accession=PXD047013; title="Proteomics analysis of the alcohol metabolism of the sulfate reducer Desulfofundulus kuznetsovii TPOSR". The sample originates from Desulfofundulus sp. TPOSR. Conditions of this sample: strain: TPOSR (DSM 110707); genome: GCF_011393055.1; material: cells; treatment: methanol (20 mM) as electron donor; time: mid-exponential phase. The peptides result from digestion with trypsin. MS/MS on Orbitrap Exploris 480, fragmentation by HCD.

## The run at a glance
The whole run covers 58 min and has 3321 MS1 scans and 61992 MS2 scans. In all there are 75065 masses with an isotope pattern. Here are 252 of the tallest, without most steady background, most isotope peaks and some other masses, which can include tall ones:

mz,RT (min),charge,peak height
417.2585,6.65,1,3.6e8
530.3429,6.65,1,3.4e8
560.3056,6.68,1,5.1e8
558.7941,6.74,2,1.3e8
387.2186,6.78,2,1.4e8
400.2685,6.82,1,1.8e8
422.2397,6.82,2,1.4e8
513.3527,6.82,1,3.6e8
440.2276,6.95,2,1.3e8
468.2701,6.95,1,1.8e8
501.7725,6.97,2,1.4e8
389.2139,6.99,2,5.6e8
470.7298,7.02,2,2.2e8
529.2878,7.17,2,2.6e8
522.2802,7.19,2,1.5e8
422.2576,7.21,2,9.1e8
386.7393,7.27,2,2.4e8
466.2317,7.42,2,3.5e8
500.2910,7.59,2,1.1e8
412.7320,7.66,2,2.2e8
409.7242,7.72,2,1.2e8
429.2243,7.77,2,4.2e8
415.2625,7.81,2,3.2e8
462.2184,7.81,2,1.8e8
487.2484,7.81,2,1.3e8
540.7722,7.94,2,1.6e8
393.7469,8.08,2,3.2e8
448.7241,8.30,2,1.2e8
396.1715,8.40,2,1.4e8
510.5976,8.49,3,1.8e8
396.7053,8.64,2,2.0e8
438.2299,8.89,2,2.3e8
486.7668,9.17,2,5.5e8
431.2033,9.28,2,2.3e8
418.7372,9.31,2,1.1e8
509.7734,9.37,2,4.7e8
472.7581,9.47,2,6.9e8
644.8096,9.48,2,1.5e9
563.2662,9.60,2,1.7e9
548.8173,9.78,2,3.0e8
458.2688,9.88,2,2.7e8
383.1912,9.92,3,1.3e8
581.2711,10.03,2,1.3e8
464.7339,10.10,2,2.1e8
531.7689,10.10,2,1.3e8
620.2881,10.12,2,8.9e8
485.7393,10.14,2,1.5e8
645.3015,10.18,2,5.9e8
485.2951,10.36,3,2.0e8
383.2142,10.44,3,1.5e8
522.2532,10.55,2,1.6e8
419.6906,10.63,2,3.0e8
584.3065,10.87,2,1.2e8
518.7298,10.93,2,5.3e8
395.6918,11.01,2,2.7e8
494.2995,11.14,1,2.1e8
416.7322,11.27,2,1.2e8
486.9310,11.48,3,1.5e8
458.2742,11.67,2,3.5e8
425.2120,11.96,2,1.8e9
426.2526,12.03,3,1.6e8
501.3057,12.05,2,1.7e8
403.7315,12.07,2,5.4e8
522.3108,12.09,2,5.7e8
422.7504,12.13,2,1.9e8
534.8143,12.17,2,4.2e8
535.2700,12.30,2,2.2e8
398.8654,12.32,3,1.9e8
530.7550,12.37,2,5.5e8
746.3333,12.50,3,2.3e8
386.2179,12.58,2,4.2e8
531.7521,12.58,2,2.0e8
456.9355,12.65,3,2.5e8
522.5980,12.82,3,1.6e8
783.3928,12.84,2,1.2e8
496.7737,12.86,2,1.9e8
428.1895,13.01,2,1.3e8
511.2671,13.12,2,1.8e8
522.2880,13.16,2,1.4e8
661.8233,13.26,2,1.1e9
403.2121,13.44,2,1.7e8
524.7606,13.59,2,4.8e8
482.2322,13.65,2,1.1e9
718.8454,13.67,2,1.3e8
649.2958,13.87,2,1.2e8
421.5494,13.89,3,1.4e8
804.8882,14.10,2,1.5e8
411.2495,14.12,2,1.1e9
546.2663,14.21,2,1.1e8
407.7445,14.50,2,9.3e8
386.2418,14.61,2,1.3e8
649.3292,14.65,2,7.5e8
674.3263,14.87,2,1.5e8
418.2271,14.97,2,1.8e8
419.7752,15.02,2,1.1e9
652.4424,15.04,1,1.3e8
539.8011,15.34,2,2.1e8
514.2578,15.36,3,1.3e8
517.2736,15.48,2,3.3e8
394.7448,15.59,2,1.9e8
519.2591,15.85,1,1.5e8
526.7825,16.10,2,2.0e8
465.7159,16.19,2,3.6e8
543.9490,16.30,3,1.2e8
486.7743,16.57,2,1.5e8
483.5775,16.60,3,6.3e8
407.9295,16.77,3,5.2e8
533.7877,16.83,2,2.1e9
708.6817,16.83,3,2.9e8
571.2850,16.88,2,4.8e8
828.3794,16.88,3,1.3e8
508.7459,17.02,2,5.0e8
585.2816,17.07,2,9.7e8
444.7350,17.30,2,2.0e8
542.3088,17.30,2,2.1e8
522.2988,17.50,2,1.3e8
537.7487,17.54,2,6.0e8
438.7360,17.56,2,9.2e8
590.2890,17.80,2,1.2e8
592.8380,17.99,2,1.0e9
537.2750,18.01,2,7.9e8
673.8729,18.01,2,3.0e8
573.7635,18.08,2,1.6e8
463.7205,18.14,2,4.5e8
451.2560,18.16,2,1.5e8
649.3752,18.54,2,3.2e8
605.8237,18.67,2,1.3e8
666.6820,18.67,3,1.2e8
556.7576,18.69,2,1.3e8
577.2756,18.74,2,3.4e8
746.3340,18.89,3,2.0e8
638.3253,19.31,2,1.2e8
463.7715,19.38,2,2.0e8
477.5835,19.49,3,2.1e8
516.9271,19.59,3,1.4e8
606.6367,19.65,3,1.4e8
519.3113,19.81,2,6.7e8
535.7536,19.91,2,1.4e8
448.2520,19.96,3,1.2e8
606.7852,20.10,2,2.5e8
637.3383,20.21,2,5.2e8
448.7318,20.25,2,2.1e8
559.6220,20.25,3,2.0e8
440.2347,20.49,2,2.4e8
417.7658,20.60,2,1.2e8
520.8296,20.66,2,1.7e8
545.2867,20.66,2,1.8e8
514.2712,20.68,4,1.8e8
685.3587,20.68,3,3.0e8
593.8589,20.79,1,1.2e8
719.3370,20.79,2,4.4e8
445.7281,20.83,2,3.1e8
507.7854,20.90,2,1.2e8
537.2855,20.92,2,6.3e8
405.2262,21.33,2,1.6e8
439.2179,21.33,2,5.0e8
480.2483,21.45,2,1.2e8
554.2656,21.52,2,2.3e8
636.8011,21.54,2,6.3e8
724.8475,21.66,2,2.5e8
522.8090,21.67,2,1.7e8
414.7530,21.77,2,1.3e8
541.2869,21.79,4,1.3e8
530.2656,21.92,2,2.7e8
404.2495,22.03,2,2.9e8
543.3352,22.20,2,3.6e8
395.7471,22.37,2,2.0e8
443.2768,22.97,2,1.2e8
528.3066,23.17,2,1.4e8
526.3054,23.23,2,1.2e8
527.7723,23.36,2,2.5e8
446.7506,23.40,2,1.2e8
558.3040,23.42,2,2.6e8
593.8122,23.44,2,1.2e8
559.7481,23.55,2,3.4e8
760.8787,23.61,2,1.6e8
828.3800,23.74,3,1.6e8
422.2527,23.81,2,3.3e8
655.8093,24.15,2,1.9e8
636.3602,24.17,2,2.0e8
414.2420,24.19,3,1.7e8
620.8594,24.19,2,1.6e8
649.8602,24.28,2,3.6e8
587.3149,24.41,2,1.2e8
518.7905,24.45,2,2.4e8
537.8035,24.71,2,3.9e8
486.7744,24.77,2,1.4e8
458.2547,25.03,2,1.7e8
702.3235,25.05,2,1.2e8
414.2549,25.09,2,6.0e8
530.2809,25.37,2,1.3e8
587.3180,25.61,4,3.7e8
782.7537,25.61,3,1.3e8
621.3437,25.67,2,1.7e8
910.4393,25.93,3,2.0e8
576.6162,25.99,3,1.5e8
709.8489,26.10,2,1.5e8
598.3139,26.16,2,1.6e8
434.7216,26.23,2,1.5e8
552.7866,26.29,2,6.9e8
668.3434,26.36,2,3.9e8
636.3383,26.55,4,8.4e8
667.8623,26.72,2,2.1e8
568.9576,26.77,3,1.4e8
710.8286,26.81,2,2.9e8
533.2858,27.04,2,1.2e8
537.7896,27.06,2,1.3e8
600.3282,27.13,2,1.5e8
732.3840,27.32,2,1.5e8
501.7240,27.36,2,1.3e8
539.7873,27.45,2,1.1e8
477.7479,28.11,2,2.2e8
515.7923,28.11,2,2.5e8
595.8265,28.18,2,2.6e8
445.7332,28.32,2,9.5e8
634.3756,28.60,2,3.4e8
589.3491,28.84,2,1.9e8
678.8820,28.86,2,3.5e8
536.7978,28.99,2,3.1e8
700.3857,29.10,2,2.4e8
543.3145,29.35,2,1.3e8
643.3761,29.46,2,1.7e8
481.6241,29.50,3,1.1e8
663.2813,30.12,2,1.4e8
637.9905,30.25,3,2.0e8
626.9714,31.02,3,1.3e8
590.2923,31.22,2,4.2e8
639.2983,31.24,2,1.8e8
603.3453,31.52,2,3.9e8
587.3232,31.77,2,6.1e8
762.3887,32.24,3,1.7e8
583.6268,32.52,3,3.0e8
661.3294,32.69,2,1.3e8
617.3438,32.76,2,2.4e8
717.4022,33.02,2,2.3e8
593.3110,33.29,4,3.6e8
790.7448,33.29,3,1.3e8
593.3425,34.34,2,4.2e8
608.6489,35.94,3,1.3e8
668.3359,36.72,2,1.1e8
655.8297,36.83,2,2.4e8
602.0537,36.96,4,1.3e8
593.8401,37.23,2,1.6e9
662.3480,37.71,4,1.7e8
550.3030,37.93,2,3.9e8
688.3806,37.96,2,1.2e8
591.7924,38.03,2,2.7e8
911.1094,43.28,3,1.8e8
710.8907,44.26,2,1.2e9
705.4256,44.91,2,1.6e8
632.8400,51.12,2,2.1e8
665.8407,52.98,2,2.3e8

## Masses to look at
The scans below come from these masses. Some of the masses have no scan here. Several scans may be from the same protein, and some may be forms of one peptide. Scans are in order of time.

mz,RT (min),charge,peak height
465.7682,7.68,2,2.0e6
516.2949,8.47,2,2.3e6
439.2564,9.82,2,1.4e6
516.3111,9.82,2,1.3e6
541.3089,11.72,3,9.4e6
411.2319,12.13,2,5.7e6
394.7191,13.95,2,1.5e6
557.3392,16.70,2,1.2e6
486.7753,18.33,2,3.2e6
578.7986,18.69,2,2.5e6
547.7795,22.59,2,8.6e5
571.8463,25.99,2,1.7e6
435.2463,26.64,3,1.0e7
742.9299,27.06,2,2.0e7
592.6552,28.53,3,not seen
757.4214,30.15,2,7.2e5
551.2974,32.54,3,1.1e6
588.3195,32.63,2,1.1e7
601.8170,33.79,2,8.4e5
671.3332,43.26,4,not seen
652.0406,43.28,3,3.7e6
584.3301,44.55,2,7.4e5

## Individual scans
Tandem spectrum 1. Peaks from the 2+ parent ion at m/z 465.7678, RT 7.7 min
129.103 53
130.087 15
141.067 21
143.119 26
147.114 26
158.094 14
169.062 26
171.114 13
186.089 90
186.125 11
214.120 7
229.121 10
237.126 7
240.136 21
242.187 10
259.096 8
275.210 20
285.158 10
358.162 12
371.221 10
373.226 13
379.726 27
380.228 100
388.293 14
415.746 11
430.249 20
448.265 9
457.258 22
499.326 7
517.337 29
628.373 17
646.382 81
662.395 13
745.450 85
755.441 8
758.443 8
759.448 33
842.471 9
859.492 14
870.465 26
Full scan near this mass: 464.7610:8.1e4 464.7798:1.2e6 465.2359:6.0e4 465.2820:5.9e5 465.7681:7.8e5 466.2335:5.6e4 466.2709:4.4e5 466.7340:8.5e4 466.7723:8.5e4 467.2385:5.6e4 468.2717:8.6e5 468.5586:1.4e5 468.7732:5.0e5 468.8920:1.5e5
Peak annotations: y1 +K = 147.114, y2 +K = 275.210, y3 +I = 388.293, y4 +E = 517.337, y5 +E = 646.382, y6 +V = 745.450, y6 2+ = 373.226, y7 +N = 859.492, y7 2+ = 430.249, b2 +AN = 186.089, b3 +V = 285.158, y1-H2O = 129.103, y1-NH3 = 130.087, y4-H2O = 499.326, y5-H2O = 628.373, y7-NH3 = 842.471, b2-NH3 = 169.062, a2 = 158.094, precursor-NH3 2+ = 457.258, NV-CO internal = 186.125, NV internal = 214.120, VE internal = 229.121, IK internal = 242.187, EE internal = 259.096, VEE internal = 358.162
Plausible peptides:
- ANVEEIKK, 99%
Protein: Probable transaldolase (tal, A0A1M6KCQ2, Desulfofundulus thermosubterraneus)

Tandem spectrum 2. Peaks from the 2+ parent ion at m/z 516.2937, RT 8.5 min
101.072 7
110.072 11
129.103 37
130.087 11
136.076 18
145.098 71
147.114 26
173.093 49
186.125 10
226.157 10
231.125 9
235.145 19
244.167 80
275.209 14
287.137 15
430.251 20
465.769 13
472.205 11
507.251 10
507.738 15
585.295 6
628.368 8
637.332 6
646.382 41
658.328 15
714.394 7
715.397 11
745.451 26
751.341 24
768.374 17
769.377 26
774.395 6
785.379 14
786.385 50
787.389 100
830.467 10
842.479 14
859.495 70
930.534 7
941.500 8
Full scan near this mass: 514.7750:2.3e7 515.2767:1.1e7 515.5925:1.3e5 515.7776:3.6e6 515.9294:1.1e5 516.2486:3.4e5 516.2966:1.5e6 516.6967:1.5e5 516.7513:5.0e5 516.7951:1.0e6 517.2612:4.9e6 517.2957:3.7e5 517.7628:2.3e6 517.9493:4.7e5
Compared with scan 1, this peptide measures about 101.05 Da heavier. Recurring here: scan 1's y1, y2, y5, y6, y7 and y7 2+. Moved by the same mass: scan 1's b2 to 287.137 (b3 here).
Peak annotations: y1 +K = 147.114, y2 +K = 275.209, y5 +EEI = 646.382, y6 +V = 745.451, y7 +N = 859.495, y7 2+ = 430.251, y8 +A = 930.534, y8 2+ = 465.769, b2 +TA = 173.093, b3 +N = 287.137, y1-H2O = 129.103, y1-NH3 = 130.087, y5-H2O = 628.368, a2 = 145.098, NVEE internal = 472.205
Plausible peptides:
- TANVEEIKK, 99%
Protein: Probable transaldolase (tal, A0A1M6KCQ2, Desulfofundulus thermosubterraneus)

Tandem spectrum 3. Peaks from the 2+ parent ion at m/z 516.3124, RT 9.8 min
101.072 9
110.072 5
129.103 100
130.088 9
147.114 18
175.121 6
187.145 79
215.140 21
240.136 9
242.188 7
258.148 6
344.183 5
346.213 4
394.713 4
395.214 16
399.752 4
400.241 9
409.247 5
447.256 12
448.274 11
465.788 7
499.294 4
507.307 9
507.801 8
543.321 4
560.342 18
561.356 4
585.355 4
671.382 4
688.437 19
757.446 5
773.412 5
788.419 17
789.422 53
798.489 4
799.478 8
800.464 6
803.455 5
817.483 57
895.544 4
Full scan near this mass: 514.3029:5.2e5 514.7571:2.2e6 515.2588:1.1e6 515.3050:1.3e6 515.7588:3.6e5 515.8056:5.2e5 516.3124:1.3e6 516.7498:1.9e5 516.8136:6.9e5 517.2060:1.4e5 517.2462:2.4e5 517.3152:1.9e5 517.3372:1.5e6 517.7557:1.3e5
Peak annotations: y1 +K = 147.114, y3 +AQ = 346.213, y4 +T = 447.256, y5 +L = 560.342, y6 +K = 688.437, y7 +E = 817.483, y7 2+ = 409.247, y8 2+ +I = 465.788, b2 +TI = 215.140, b3 +E = 344.183, b5 +KL = 585.355, b7 +TA = 757.446, y1-H2O = 129.103, y1-NH3 = 130.088, y2-NH3 = 258.148, y5-NH3 = 543.321, y7-H2O = 799.478, y7-NH3 = 800.464, y7-H2O 2+ = 400.241, a2 = 187.145, precursor-H2O 2+ = 507.307, precursor-NH3 2+ = 507.801, KL internal = 242.188, Imm-Q = 101.072
Plausible peptides:
- TIEKLTAQK, 99%
Protein: Aspartate-semialdehyde dehydrogenase (asd, A0A1M6B6U7, Desulfofundulus thermosubterraneus)

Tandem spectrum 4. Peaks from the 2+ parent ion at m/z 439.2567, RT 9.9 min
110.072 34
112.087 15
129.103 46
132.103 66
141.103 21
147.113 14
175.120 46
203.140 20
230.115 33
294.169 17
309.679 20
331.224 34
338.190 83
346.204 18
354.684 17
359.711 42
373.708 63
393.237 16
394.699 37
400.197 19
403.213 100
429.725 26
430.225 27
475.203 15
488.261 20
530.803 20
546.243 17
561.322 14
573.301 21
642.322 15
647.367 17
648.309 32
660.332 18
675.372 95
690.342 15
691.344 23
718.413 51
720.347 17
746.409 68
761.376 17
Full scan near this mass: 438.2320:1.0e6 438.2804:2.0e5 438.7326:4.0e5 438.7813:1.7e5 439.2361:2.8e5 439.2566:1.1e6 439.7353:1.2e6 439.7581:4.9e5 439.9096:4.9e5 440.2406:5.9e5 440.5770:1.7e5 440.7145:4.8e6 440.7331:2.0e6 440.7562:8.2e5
Peak annotations: y1 +L = 132.103, y2 +A = 203.140, b2 +HR = 294.169, b3 +V = 393.237, b6 2+ +PAG = 309.679, b7 +G = 675.372, b7 2+ = 338.190, b8 +A = 746.409, b8 2+ = 373.708, a8 = 718.413, Imm-H = 110.072, Imm-R-NH3 = 112.087
Plausible peptides:
- HRVPAGGAL, 99%
Protein: Methylenetetrahydrofolate--tRNA-(uracil-5-)-methyltransferase TrmFO (trmFO, A0A1M6EXW7, Desulfofundulus thermosubterraneus)

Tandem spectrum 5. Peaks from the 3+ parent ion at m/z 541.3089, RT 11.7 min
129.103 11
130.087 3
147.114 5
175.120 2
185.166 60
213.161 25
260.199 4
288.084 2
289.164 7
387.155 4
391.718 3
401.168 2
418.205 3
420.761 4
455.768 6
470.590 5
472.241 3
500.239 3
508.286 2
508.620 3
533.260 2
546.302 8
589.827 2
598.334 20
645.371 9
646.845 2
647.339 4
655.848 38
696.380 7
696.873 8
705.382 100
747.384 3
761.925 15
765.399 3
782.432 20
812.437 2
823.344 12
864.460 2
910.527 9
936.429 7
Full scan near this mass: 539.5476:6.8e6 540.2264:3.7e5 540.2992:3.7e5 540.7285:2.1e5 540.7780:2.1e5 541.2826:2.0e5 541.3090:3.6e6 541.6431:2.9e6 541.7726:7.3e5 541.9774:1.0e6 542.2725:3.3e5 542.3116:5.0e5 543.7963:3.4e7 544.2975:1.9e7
Peak annotations: y1 +R = 175.120, y2 +N = 289.164, y3 +E = 418.205, y4 +K = 546.302, y5 +V = 645.371, y6 +H = 782.432, y6 2+ = 391.718, y7 +K = 910.527, y7 2+ = 455.768, y10 2+ +DGI = 598.334, y11 2+ +D = 655.848, y12 2+ +V = 705.382, y12 3+ = 470.590, y13 2+ +I = 761.925, y13 3+ = 508.286, b2 +VI = 213.161, y6-NH3 = 765.399, y10-NH3 2+ = 589.827, y11-H2O 2+ = 646.845, y11-NH3 2+ = 647.339, y12-H2O 2+ = 696.380, y12-NH3 2+ = 696.873, a2 = 185.166, DDG internal = 288.084, VDDG internal = 387.155, DDGI internal = 401.168, y13 3+ isotope = 508.620
Plausible peptides:
- VIVDDGIKHVKENR, 99%
Protein: Polyamine aminopropyltransferase (speE, A0A1M6L4E5, Desulfofundulus thermosubterraneus)

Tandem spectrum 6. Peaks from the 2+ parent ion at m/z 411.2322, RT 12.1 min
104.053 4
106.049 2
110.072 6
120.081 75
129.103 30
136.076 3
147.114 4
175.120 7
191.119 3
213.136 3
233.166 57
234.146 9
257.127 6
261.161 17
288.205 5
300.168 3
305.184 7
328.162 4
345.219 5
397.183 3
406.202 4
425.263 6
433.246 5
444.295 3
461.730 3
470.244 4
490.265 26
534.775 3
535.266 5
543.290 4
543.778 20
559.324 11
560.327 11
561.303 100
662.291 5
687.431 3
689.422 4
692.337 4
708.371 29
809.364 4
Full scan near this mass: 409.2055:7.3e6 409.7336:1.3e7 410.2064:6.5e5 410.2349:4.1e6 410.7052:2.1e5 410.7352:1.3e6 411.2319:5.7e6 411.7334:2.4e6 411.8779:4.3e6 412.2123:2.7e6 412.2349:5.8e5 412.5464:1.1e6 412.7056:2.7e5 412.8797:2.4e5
Peak annotations: y1 +K = 147.114, y2 +S = 234.146, y3 +A = 305.184, y5 +GA = 433.246, y6 +G = 490.265, y7 +A = 561.303, y8 +F = 708.371, b2 +LF = 261.161, y1-H2O = 129.103, y7-H2O = 543.290, a2 = 233.166, AGGA internal = 257.127, Imm-F = 120.081
Plausible peptides:
- LFAGGAASK, 99%
Protein: Aspartate-semialdehyde dehydrogenase (asd, A0A1M6B6U7, Desulfofundulus thermosubterraneus)

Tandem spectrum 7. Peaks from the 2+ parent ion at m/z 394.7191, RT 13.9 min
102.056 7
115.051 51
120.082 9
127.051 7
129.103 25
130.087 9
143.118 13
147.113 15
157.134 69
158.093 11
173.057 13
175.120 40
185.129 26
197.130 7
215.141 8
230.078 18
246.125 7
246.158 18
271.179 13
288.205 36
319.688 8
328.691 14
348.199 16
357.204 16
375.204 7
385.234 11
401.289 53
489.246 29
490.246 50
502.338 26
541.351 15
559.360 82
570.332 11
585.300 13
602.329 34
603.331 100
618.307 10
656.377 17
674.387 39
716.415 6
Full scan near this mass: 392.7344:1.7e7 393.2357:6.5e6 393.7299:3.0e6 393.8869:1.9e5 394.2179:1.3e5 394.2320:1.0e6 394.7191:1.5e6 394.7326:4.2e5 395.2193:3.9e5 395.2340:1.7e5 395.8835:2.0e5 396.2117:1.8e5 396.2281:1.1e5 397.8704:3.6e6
Peak annotations: y1 +R = 175.120, y2 +L = 288.205, y3 +L = 401.289, y4 +T = 502.338, y5 +G = 559.360, y6 +D = 674.387, b2 +GG = 115.051, b3 +D = 230.078, y1-NH3 = 158.093, y2-NH3 = 271.179, y5-H2O = 541.351, y6-H2O = 656.377, y6-H2O 2+ = 328.691, y7-H2O 2+ = 357.204, GD internal = 173.057, TL-H2O internal = 197.130, TL internal = 215.141
Plausible peptides:
- GGDGTLLR, 99%
Protein: NAD kinase (nadK, A0A1M6I6C7, Desulfofundulus thermosubterraneus)

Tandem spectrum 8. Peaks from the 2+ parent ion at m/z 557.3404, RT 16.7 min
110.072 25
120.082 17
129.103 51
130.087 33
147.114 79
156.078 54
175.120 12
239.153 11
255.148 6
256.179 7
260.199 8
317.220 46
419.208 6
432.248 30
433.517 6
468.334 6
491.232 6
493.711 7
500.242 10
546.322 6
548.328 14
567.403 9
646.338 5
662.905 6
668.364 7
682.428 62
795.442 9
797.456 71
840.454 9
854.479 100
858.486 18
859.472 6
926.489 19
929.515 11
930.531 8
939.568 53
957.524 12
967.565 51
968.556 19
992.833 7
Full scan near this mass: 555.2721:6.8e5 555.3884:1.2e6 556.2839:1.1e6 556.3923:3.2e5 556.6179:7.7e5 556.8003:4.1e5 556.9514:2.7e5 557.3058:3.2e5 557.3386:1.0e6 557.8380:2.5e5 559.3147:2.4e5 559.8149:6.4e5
Peak annotations: y1 +K = 147.114, y2 +I = 260.199, y3 +G = 317.220, y4 +D = 432.248, y6 +VD = 646.338, b2 +VR = 256.179, b4 +VI = 468.334, b5 +V = 567.403, b6 +D = 682.428, b7 +D = 797.456, b8 +G = 854.479, b9 +I = 967.565, y1-H2O = 129.103, y1-NH3 = 130.087, b2-NH3 = 239.153, a9 = 939.568, precursor-H2O 2+ = 548.328
Plausible peptides:
- VRVIVDDGIK, 99%
Protein: Polyamine aminopropyltransferase (speE, A0A1M6L4E5, Desulfofundulus thermosubterraneus)

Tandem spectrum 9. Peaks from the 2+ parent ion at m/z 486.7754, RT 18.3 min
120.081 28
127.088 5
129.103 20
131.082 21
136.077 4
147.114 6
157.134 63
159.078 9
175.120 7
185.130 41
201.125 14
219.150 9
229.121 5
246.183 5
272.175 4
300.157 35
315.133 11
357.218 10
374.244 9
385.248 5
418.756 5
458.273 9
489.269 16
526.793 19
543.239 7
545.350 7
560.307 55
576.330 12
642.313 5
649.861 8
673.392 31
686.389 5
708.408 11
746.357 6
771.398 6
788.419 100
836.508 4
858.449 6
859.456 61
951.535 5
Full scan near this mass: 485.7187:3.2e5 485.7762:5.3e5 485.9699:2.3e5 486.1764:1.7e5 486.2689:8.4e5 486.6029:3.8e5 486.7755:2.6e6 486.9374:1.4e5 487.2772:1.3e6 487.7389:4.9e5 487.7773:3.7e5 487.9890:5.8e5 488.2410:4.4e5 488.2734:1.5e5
Peak annotations: y1 +K = 147.114, y2 +V = 246.183, y3 +Q = 374.244, y4 +D = 489.269, y5 +A = 560.307, y6 +I = 673.392, y7 +D = 788.419, y8 +A = 859.456, b2 +LA = 185.130, b3 +D = 300.157, y1-H2O = 129.103, y3-NH3 = 357.218, y7-NH3 = 771.398, a2 = 157.134, DI-CO internal = 201.125, DI internal = 229.121, ADQ internal = 315.133
Plausible peptides:
- LADIADQVK, 99%
Protein: Cobalt-precorrin 4 C11-methyltransferase (SAMN02745219_00952, A0A1M6DL96, Desulfofundulus thermosubterraneus)

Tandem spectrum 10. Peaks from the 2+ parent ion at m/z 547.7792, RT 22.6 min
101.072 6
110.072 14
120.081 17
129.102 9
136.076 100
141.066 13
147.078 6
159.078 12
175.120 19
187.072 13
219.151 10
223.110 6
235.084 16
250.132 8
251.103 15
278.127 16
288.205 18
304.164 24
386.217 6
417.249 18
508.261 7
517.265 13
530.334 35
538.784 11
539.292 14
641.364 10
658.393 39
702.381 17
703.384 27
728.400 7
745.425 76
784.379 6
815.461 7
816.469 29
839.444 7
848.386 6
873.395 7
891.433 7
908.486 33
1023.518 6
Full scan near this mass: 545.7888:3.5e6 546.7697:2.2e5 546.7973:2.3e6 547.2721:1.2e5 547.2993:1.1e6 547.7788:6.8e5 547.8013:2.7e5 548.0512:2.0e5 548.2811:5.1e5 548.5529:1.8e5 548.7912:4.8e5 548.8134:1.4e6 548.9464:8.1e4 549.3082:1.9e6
Peak annotations: y1 +R = 175.120, y2 +L = 288.205, y3 +E = 417.249, y4 +I = 530.334, y5 +Q = 658.393, y6 +S = 745.425, y7 +Y = 908.486, y8 +D = 1023.518, b2 +AD = 187.072, y5-NH3 = 641.364, y6-NH3 = 728.400, a2 = 159.078, YS-CO internal = 223.110, YS internal = 251.103, Imm-Q = 101.072, Imm-Y = 136.076
Plausible peptides:
- ADYSQIELR, 99%
Protein: DNA polymerase I (polA, A0A1M6FAG6, Desulfofundulus thermosubterraneus)

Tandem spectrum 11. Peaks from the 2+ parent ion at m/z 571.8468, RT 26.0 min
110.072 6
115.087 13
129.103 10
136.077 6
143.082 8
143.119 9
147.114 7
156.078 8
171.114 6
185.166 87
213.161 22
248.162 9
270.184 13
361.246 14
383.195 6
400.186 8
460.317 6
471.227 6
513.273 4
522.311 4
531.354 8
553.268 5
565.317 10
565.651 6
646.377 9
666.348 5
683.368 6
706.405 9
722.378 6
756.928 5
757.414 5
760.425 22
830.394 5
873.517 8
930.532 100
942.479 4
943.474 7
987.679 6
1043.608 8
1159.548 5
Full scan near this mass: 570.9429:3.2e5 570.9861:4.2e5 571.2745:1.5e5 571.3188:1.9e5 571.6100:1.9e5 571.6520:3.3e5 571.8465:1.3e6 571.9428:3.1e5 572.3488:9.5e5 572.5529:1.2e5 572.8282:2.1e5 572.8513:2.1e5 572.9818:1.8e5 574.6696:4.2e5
Peak annotations: y1 +K = 147.114, y2 +T = 248.162, y3 +I = 361.246, y4 +V = 460.317, y5 +A = 531.354, y6 +D = 646.377, y7 +N = 760.425, y8 +L = 873.517, y9 +G = 930.532, y10 +I = 1043.608, y10 2+ = 522.311, b2 +VI = 213.161, b3 +G = 270.184, b7 = 683.368, y1-H2O = 129.103, b7-NH3 = 666.348, a2 = 185.166, IG-CO internal = 143.119, IG internal = 171.114, GLND internal = 400.186
Plausible peptides:
- VIGLNDAVITK, 99%
Protein: NAD kinase (nadK, A0A1M6I6C7, Desulfofundulus thermosubterraneus)

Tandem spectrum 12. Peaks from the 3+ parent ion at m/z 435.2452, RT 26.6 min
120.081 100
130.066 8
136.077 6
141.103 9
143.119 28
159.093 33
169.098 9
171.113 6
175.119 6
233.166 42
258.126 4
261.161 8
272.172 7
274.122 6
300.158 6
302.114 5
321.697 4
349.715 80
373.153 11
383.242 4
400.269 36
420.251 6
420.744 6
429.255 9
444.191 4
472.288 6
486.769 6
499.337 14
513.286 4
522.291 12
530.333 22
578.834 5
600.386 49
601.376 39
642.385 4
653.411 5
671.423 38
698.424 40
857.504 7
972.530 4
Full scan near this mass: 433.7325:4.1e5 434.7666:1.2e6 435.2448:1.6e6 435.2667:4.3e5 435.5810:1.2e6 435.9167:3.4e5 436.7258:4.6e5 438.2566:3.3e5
Peak annotations: y3 +PRK = 400.269, y4 +V = 499.337, y5 +T = 600.386, y6 +A = 671.423, y7 +W = 857.504, y7 2+ = 429.255, y8 +D = 972.530, y8 2+ = 486.769, y9 2+ +A = 522.291, y10 2+ +L = 578.834, b2 +FL = 261.161, y3-NH3 = 383.242, y6-H2O = 653.411, y7-H2O 2+ = 420.251, y7-NH3 2+ = 420.744, y9-H2O 2+ = 513.286, a2 = 233.166, WA internal = 258.126, DW-CO internal = 274.122, LAD internal = 300.158, DW internal = 302.114, ADW internal = 373.153, ADWA internal = 444.191, Imm-F = 120.081, Imm-W = 159.093
Plausible peptides:
- FLADWATVPRK, 99%
Protein: Probable transaldolase (tal, A0A1M6KCQ2, Desulfofundulus thermosubterraneus)

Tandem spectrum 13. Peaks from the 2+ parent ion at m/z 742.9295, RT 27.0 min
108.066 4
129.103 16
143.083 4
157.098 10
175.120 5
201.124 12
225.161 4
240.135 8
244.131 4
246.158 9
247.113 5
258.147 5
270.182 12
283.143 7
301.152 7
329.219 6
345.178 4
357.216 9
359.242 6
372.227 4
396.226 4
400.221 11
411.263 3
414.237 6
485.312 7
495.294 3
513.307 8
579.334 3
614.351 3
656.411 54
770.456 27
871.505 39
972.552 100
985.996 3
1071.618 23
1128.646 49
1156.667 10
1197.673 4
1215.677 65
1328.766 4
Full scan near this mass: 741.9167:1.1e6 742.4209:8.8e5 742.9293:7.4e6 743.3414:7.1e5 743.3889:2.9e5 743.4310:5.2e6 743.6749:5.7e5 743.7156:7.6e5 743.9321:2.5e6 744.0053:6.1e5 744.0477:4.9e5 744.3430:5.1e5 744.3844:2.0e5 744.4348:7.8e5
Peak annotations: y1 +R = 175.120, y2 +A = 246.158, y3 +I = 359.242, y6 +PSL = 656.411, y7 +N = 770.456, y8 +T = 871.505, y9 +T = 972.552, y10 +V = 1071.618, y11 +G = 1128.646, y12 +S = 1215.677, y13 +I = 1328.766, b2 +GV = 157.098, b3 +I = 270.182, b4 +S = 357.216, b5 +G = 414.237, b6 +V = 513.307, b7 +T = 614.351, y12-H2O = 1197.673, b5-H2O = 396.226, b6-H2O = 495.294, a2 = 129.103, a4 = 329.219, a6 = 485.312, IS internal = 201.124, ISG-H2O internal = 240.135, SGV internal = 244.131, ISG internal = 258.147, SGVT internal = 345.178, PSLI internal = 411.263
Plausible peptides:
- GVISGVTTNPSLIAR, 99%
Protein: Probable transaldolase (tal, A0A1M6KCQ2, Desulfofundulus thermosubterraneus)

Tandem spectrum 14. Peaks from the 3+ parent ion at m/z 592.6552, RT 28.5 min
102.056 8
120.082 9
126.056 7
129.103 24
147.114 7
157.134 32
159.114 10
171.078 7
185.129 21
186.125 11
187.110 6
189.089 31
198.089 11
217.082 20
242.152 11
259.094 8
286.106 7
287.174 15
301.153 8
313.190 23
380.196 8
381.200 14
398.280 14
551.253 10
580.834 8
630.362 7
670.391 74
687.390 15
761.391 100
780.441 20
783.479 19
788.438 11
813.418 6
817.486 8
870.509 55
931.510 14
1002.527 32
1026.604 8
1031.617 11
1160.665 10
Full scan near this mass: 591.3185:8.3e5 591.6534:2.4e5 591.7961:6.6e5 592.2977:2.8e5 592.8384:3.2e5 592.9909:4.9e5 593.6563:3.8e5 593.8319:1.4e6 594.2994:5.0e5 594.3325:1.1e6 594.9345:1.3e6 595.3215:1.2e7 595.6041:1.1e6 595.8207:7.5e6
Peak annotations: y1 +K = 147.114, y7 = 817.486, y9 +TI = 1031.617, y10 +E = 1160.665, y10 2+ = 580.834, y12 2+ +NV = 687.390, y14 2+ +SV = 780.441, b2 +SE = 217.082, y1-H2O = 129.103, b3-H2O = 286.106, a2 = 189.089, Imm-E = 102.056
Plausible peptides:
- SESVNVETIEKLTAQK, 90%
Protein: Aspartate-semialdehyde dehydrogenase (asd, A0A1M6B6U7, Desulfofundulus thermosubterraneus)

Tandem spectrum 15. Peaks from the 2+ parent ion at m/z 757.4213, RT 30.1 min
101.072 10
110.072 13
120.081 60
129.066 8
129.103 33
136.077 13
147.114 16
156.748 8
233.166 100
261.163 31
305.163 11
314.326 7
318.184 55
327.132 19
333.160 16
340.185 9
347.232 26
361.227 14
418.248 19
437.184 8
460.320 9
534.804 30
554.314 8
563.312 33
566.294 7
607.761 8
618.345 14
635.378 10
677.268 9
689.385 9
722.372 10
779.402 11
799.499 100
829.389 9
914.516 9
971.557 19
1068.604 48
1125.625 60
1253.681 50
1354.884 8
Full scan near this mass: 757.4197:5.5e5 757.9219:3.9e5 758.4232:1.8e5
Peak annotations: y1 +K = 147.114, y3 +TV = 347.232, y4 +I = 460.320, y7 +PEL = 799.499, y9 +GD = 971.557, y10 +P = 1068.604, y10 2+ = 534.804, y11 +G = 1125.625, y11 2+ = 563.312, y13 +GA = 1253.681, b2 +FI = 261.163, b3 +G = 318.184, y1-H2O = 129.103, y11-H2O 2+ = 554.314, y13-H2O 2+ = 618.345, a2 = 233.166, GA-CO internal = 101.072, GA internal = 129.066, GPGD internal = 327.132, Imm-F = 120.081
Plausible peptides:
- FIGAGPGDPELITVK, 99%
Protein: Cobalt-precorrin 4 C11-methyltransferase (SAMN02745219_00952, A0A1M6DL96, Desulfofundulus thermosubterraneus)

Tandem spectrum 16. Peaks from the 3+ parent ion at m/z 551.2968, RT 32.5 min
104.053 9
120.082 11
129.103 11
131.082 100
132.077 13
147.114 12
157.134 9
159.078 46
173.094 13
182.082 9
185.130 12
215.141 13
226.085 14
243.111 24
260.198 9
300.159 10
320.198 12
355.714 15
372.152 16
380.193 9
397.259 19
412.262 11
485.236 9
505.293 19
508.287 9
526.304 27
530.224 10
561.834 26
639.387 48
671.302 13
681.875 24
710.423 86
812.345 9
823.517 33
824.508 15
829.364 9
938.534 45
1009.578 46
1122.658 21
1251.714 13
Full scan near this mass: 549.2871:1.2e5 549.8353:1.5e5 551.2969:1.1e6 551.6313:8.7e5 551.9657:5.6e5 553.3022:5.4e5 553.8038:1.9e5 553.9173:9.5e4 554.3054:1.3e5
Peak annotations: y1 +K = 147.114, y2 +L = 260.198, y3 +H = 397.259, y4 +E = 526.304, y5 +L = 639.387, y5 2+ = 320.198, y6 +A = 710.423, y6 2+ = 355.714, y7 +L = 823.517, y7 2+ = 412.262, y8 +D = 938.534, y9 +A = 1009.578, y9 2+ = 505.293, y10 +L = 1122.658, y10 2+ = 561.834, y11 +E = 1251.714, b2 +SA = 159.078, b5 +NQE = 530.224, b8 +LAD = 829.364, y1-H2O = 129.103, y4-H2O = 508.287, y12-NH3 2+ = 681.875, b8-NH3 = 812.345, a2 = 131.082, LA-CO internal = 157.134, LA internal = 185.130, NQ internal = 243.111, LAD internal = 300.159, NQE internal = 372.152, NQEL internal = 485.236
Plausible peptides:
- SANQELADLALEHLK, 99%
Protein: DNA polymerase I (polA, A0A1M6FAG6, Desulfofundulus thermosubterraneus)

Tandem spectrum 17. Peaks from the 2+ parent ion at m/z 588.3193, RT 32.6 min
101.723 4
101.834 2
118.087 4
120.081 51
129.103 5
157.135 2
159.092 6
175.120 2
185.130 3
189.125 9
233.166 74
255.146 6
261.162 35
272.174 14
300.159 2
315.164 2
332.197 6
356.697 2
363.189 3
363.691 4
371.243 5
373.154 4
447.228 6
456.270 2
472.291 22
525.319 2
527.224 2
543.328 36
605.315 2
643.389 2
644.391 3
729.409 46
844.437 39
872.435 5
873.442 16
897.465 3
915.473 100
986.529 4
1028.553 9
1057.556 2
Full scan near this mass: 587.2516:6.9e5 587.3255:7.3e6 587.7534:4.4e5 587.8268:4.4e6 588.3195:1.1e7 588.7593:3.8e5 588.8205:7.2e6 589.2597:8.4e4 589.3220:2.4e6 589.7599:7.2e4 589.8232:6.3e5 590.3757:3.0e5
Against scan 12, the neutral mass is about 128.09 Da lighter. Shared peaks include that scan's b2. Shifted by that mass: scan 12's y3 to 272.174 (y2 here), y4 to 371.243 (y3 here), y5 to 472.291 (y4 here), y6 to 543.328 (y5 here), y7 to 729.409 (y6 here).
Peak annotations: y1 +R = 175.120, y2 +P = 272.174, y3 +V = 371.243, y4 +T = 472.291, y5 +A = 543.328, y6 +W = 729.409, y7 +D = 844.437, y8 +A = 915.473, y9 +L = 1028.553, b2 +FL = 261.162, b3 +A = 332.197, b4 +D = 447.228, y2-NH3 = 255.146, y5-H2O = 525.319, y6-NH3 2+ = 356.697, y8-H2O = 897.465, a2 = 233.166, LA-CO internal = 157.135, LA internal = 185.130, LAD internal = 300.159, ADW internal = 373.154, Imm-F = 120.081, Imm-W = 159.092
Plausible peptides:
- FLADWATVPR, 99%
Protein: Probable transaldolase (tal, A0A1M6KCQ2, Desulfofundulus thermosubterraneus)

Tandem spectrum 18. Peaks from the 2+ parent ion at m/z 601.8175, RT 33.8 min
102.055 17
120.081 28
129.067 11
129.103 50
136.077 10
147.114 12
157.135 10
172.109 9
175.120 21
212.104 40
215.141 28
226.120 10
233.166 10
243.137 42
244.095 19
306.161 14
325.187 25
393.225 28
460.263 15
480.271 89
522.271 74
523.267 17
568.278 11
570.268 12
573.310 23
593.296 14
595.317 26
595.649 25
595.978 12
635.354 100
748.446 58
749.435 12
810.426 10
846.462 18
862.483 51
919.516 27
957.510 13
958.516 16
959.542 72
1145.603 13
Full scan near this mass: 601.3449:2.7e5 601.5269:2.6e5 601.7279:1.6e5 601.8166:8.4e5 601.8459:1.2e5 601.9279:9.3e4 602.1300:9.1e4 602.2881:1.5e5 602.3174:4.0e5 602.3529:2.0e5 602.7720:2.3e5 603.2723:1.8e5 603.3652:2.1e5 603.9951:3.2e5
Peak annotations: y1 +R = 175.120, y3 +AF = 393.225, y4 +E = 522.271, y5 +L = 635.354, y6 +L = 748.446, y7 +N = 862.483, y8 +P = 959.542, y8 2+ = 480.271, b2 +AG = 129.067, b3 +D = 244.095, b6 +PNL = 568.278, precursor-NH3 2+ = 593.296, PN internal = 212.104, LE-CO internal = 215.141, LE internal = 243.137, PNL internal = 325.187, Imm-E = 102.055, Imm-F = 120.081
Plausible peptides:
- AGDPNLLEAFR, 65%
- AGDPNLIEAFR, 35%
The sequence fits with Ile and with Leu.
Protein: DNA polymerase I (polA, A0A1M6FAG6, Desulfofundulus thermosubterraneus)

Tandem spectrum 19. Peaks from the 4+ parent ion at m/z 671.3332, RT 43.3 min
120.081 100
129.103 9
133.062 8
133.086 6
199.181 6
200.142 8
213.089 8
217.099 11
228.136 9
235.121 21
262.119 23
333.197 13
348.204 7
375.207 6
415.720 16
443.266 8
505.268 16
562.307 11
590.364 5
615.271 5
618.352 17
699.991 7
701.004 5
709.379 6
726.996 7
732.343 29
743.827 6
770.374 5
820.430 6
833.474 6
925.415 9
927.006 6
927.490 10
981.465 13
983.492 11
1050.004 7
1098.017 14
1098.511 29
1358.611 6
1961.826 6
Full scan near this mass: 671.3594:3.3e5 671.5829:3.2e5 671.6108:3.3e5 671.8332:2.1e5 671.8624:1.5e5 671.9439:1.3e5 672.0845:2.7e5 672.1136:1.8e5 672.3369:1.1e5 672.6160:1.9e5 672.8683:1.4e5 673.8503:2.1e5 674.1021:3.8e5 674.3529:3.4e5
Peak annotations: y2 +WK = 333.197, y6 = 820.430, y7 +Y = 983.492, y8 +D = 1098.511, y9 2+ +M = 615.271, y10 +E = 1358.611, y11 2+ +Q = 743.827, y16 3+ = 699.991, y17 2+ +P = 1098.017, y17 3+ = 732.343, b2 +FN = 262.119, b3 +L = 375.207, y1-H2O = 129.103, NL-CO internal = 200.142, NL internal = 228.136, PH internal = 235.121, IPH internal = 348.204, Imm-F = 120.081
Plausible peptides:
- FNLIPHIDVFQEMDYTKEEWK, 99%
Protein: Aspartate-semialdehyde dehydrogenase (asd, A0A1M6B6U7, Desulfofundulus thermosubterraneus)

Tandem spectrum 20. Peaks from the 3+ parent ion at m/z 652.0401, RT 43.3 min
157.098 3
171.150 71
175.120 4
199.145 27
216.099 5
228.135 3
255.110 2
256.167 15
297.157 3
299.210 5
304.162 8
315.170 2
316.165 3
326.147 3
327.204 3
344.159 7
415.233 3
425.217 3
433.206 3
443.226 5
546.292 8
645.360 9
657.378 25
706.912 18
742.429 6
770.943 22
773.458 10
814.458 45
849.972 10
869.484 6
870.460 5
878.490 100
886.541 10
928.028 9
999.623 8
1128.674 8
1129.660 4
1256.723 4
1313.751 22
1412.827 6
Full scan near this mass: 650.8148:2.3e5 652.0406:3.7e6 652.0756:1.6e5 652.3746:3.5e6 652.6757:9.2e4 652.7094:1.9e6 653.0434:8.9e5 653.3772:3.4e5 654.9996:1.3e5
Peak annotations: y1 +R = 175.120, y2 +E = 304.162, y3 +E = 433.206, y4 +L = 546.292, y5 +V = 645.360, y6 +K = 773.458, y7 +L = 886.541, y8 +I = 999.623, y9 +E = 1128.674, y10 +Q = 1256.723, y11 +G = 1313.751, y11 2+ = 657.378, y12 +V = 1412.827, y12 2+ = 706.912, y13 2+ +A = 742.429, y14 2+ +G = 770.943, y15 2+ +S = 814.458, y16 2+ +A = 849.972, y17 2+ +G = 878.490, y18 2+ +V = 928.028, b2 +VV = 199.145, b3 +G = 256.167, b4 +A = 327.204, y17-H2O 2+ = 869.484, a2 = 171.150, a4 = 299.210, VG internal = 157.098, GAS internal = 216.099, VGA internal = 228.135, VGAS internal = 315.170
Plausible peptides:
- VVGASGAVGQEILKVLEER, 99%
Protein: Aspartate-semialdehyde dehydrogenase (asd, A0A1M6B6U7, Desulfofundulus thermosubterraneus)

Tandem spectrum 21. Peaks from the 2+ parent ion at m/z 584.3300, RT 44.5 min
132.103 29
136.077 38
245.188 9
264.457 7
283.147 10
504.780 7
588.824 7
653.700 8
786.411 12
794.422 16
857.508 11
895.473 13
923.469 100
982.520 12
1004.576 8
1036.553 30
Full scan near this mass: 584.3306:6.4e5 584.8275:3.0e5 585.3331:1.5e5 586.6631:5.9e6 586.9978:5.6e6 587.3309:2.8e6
Peak annotations: y1 +L = 132.103, y2 +L = 245.188, y7 = 857.508, y8 +F = 1004.576, b6 = 794.422, b7 +E = 923.469, b8 +L = 1036.553, a2 = 283.147, a7 = 895.473, Imm-Y = 136.077
Plausible peptides:
- YFDRVLELL, 99%
Protein: Precorrin-2 C20-methyltransferase (SAMN02745219_00953, A0A1M6DKB7, Desulfofundulus thermosubterraneus)

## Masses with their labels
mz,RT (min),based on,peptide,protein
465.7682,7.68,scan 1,ANVEEIKK,tal
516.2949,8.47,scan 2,TANVEEIKK,tal
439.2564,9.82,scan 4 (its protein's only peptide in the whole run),HRVPAGGAL,trmFO (rests on one peptide)
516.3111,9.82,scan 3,TIEKLTAQK,asd
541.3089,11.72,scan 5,VIVDDGIKHVKENR,speE
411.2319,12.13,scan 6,LFAGGAASK,asd
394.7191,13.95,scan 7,GGDGTLLR,nadK
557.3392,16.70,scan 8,VRVIVDDGIK,speE
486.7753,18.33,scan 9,LADIADQVK,Cobalt-precorrin 4 C11-methyltransferase (A0A1M6DL96)
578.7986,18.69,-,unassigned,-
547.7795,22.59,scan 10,ADYSQIELR,polA
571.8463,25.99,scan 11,VIGLNDAVITK,nadK
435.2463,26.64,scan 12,FLADWATVPRK,tal
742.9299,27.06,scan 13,GVISGVTTNPSLIAR,tal
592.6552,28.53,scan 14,SESVNVETIEKLTAQK,asd
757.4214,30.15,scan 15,FIGAGPGDPELITVK,Cobalt-precorrin 4 C11-methyltransferase (A0A1M6DL96)
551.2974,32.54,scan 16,SANQELADLALEHLK,polA
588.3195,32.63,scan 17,FLADWATVPR,tal
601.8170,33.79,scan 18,AGDPNLLEAFR (I or L uncertain),polA
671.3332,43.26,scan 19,FNLIPHIDVFQEMDYTKEEWK,asd
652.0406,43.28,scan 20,VVGASGAVGQEILKVLEER,asd
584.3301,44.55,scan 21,YFDRVLELL,Precorrin-2 C20-methyltransferase (A0A1M6DKB7)

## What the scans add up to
- Scans 1, 2, 12, 13 and 17: 5 peptides of Probable transaldolase (tal, A0A1M6KCQ2, Desulfofundulus thermosubterraneus). These scans cover residues 7-15, 20-34 and 205-215 of its 215 residues.
- Scans 3, 6, 14, 19 and 20: 5 peptides of Aspartate-semialdehyde dehydrogenase (asd, A0A1M6B6U7, Desulfofundulus thermosubterraneus). These scans cover residues 6-24, 68-76, 190-210 and 240-255 of its 338 residues.
- Scans 5 and 8: 2 peptides of Polyamine aminopropyltransferase (speE, A0A1M6L4E5, Desulfofundulus thermosubterraneus). These scans cover residues 131-146 of its 277 residues.
- Scans 7 and 11: 2 peptides of NAD kinase (nadK, A0A1M6I6C7, Desulfofundulus thermosubterraneus). These scans cover residues 66-73 and 138-148 of its 289 residues.
- Scans 9 and 15: 2 peptides of Cobalt-precorrin 4 C11-methyltransferase (SAMN02745219_00952, A0A1M6DL96, Desulfofundulus thermosubterraneus). These scans cover residues 4-18 and 204-212 of its 251 residues.
- Scans 10, 16 and 18: 3 peptides of DNA polymerase I (polA, A0A1M6FAG6, Desulfofundulus thermosubterraneus). These scans cover residues 432-446, 662-670 and 676-686 of its 888 residues.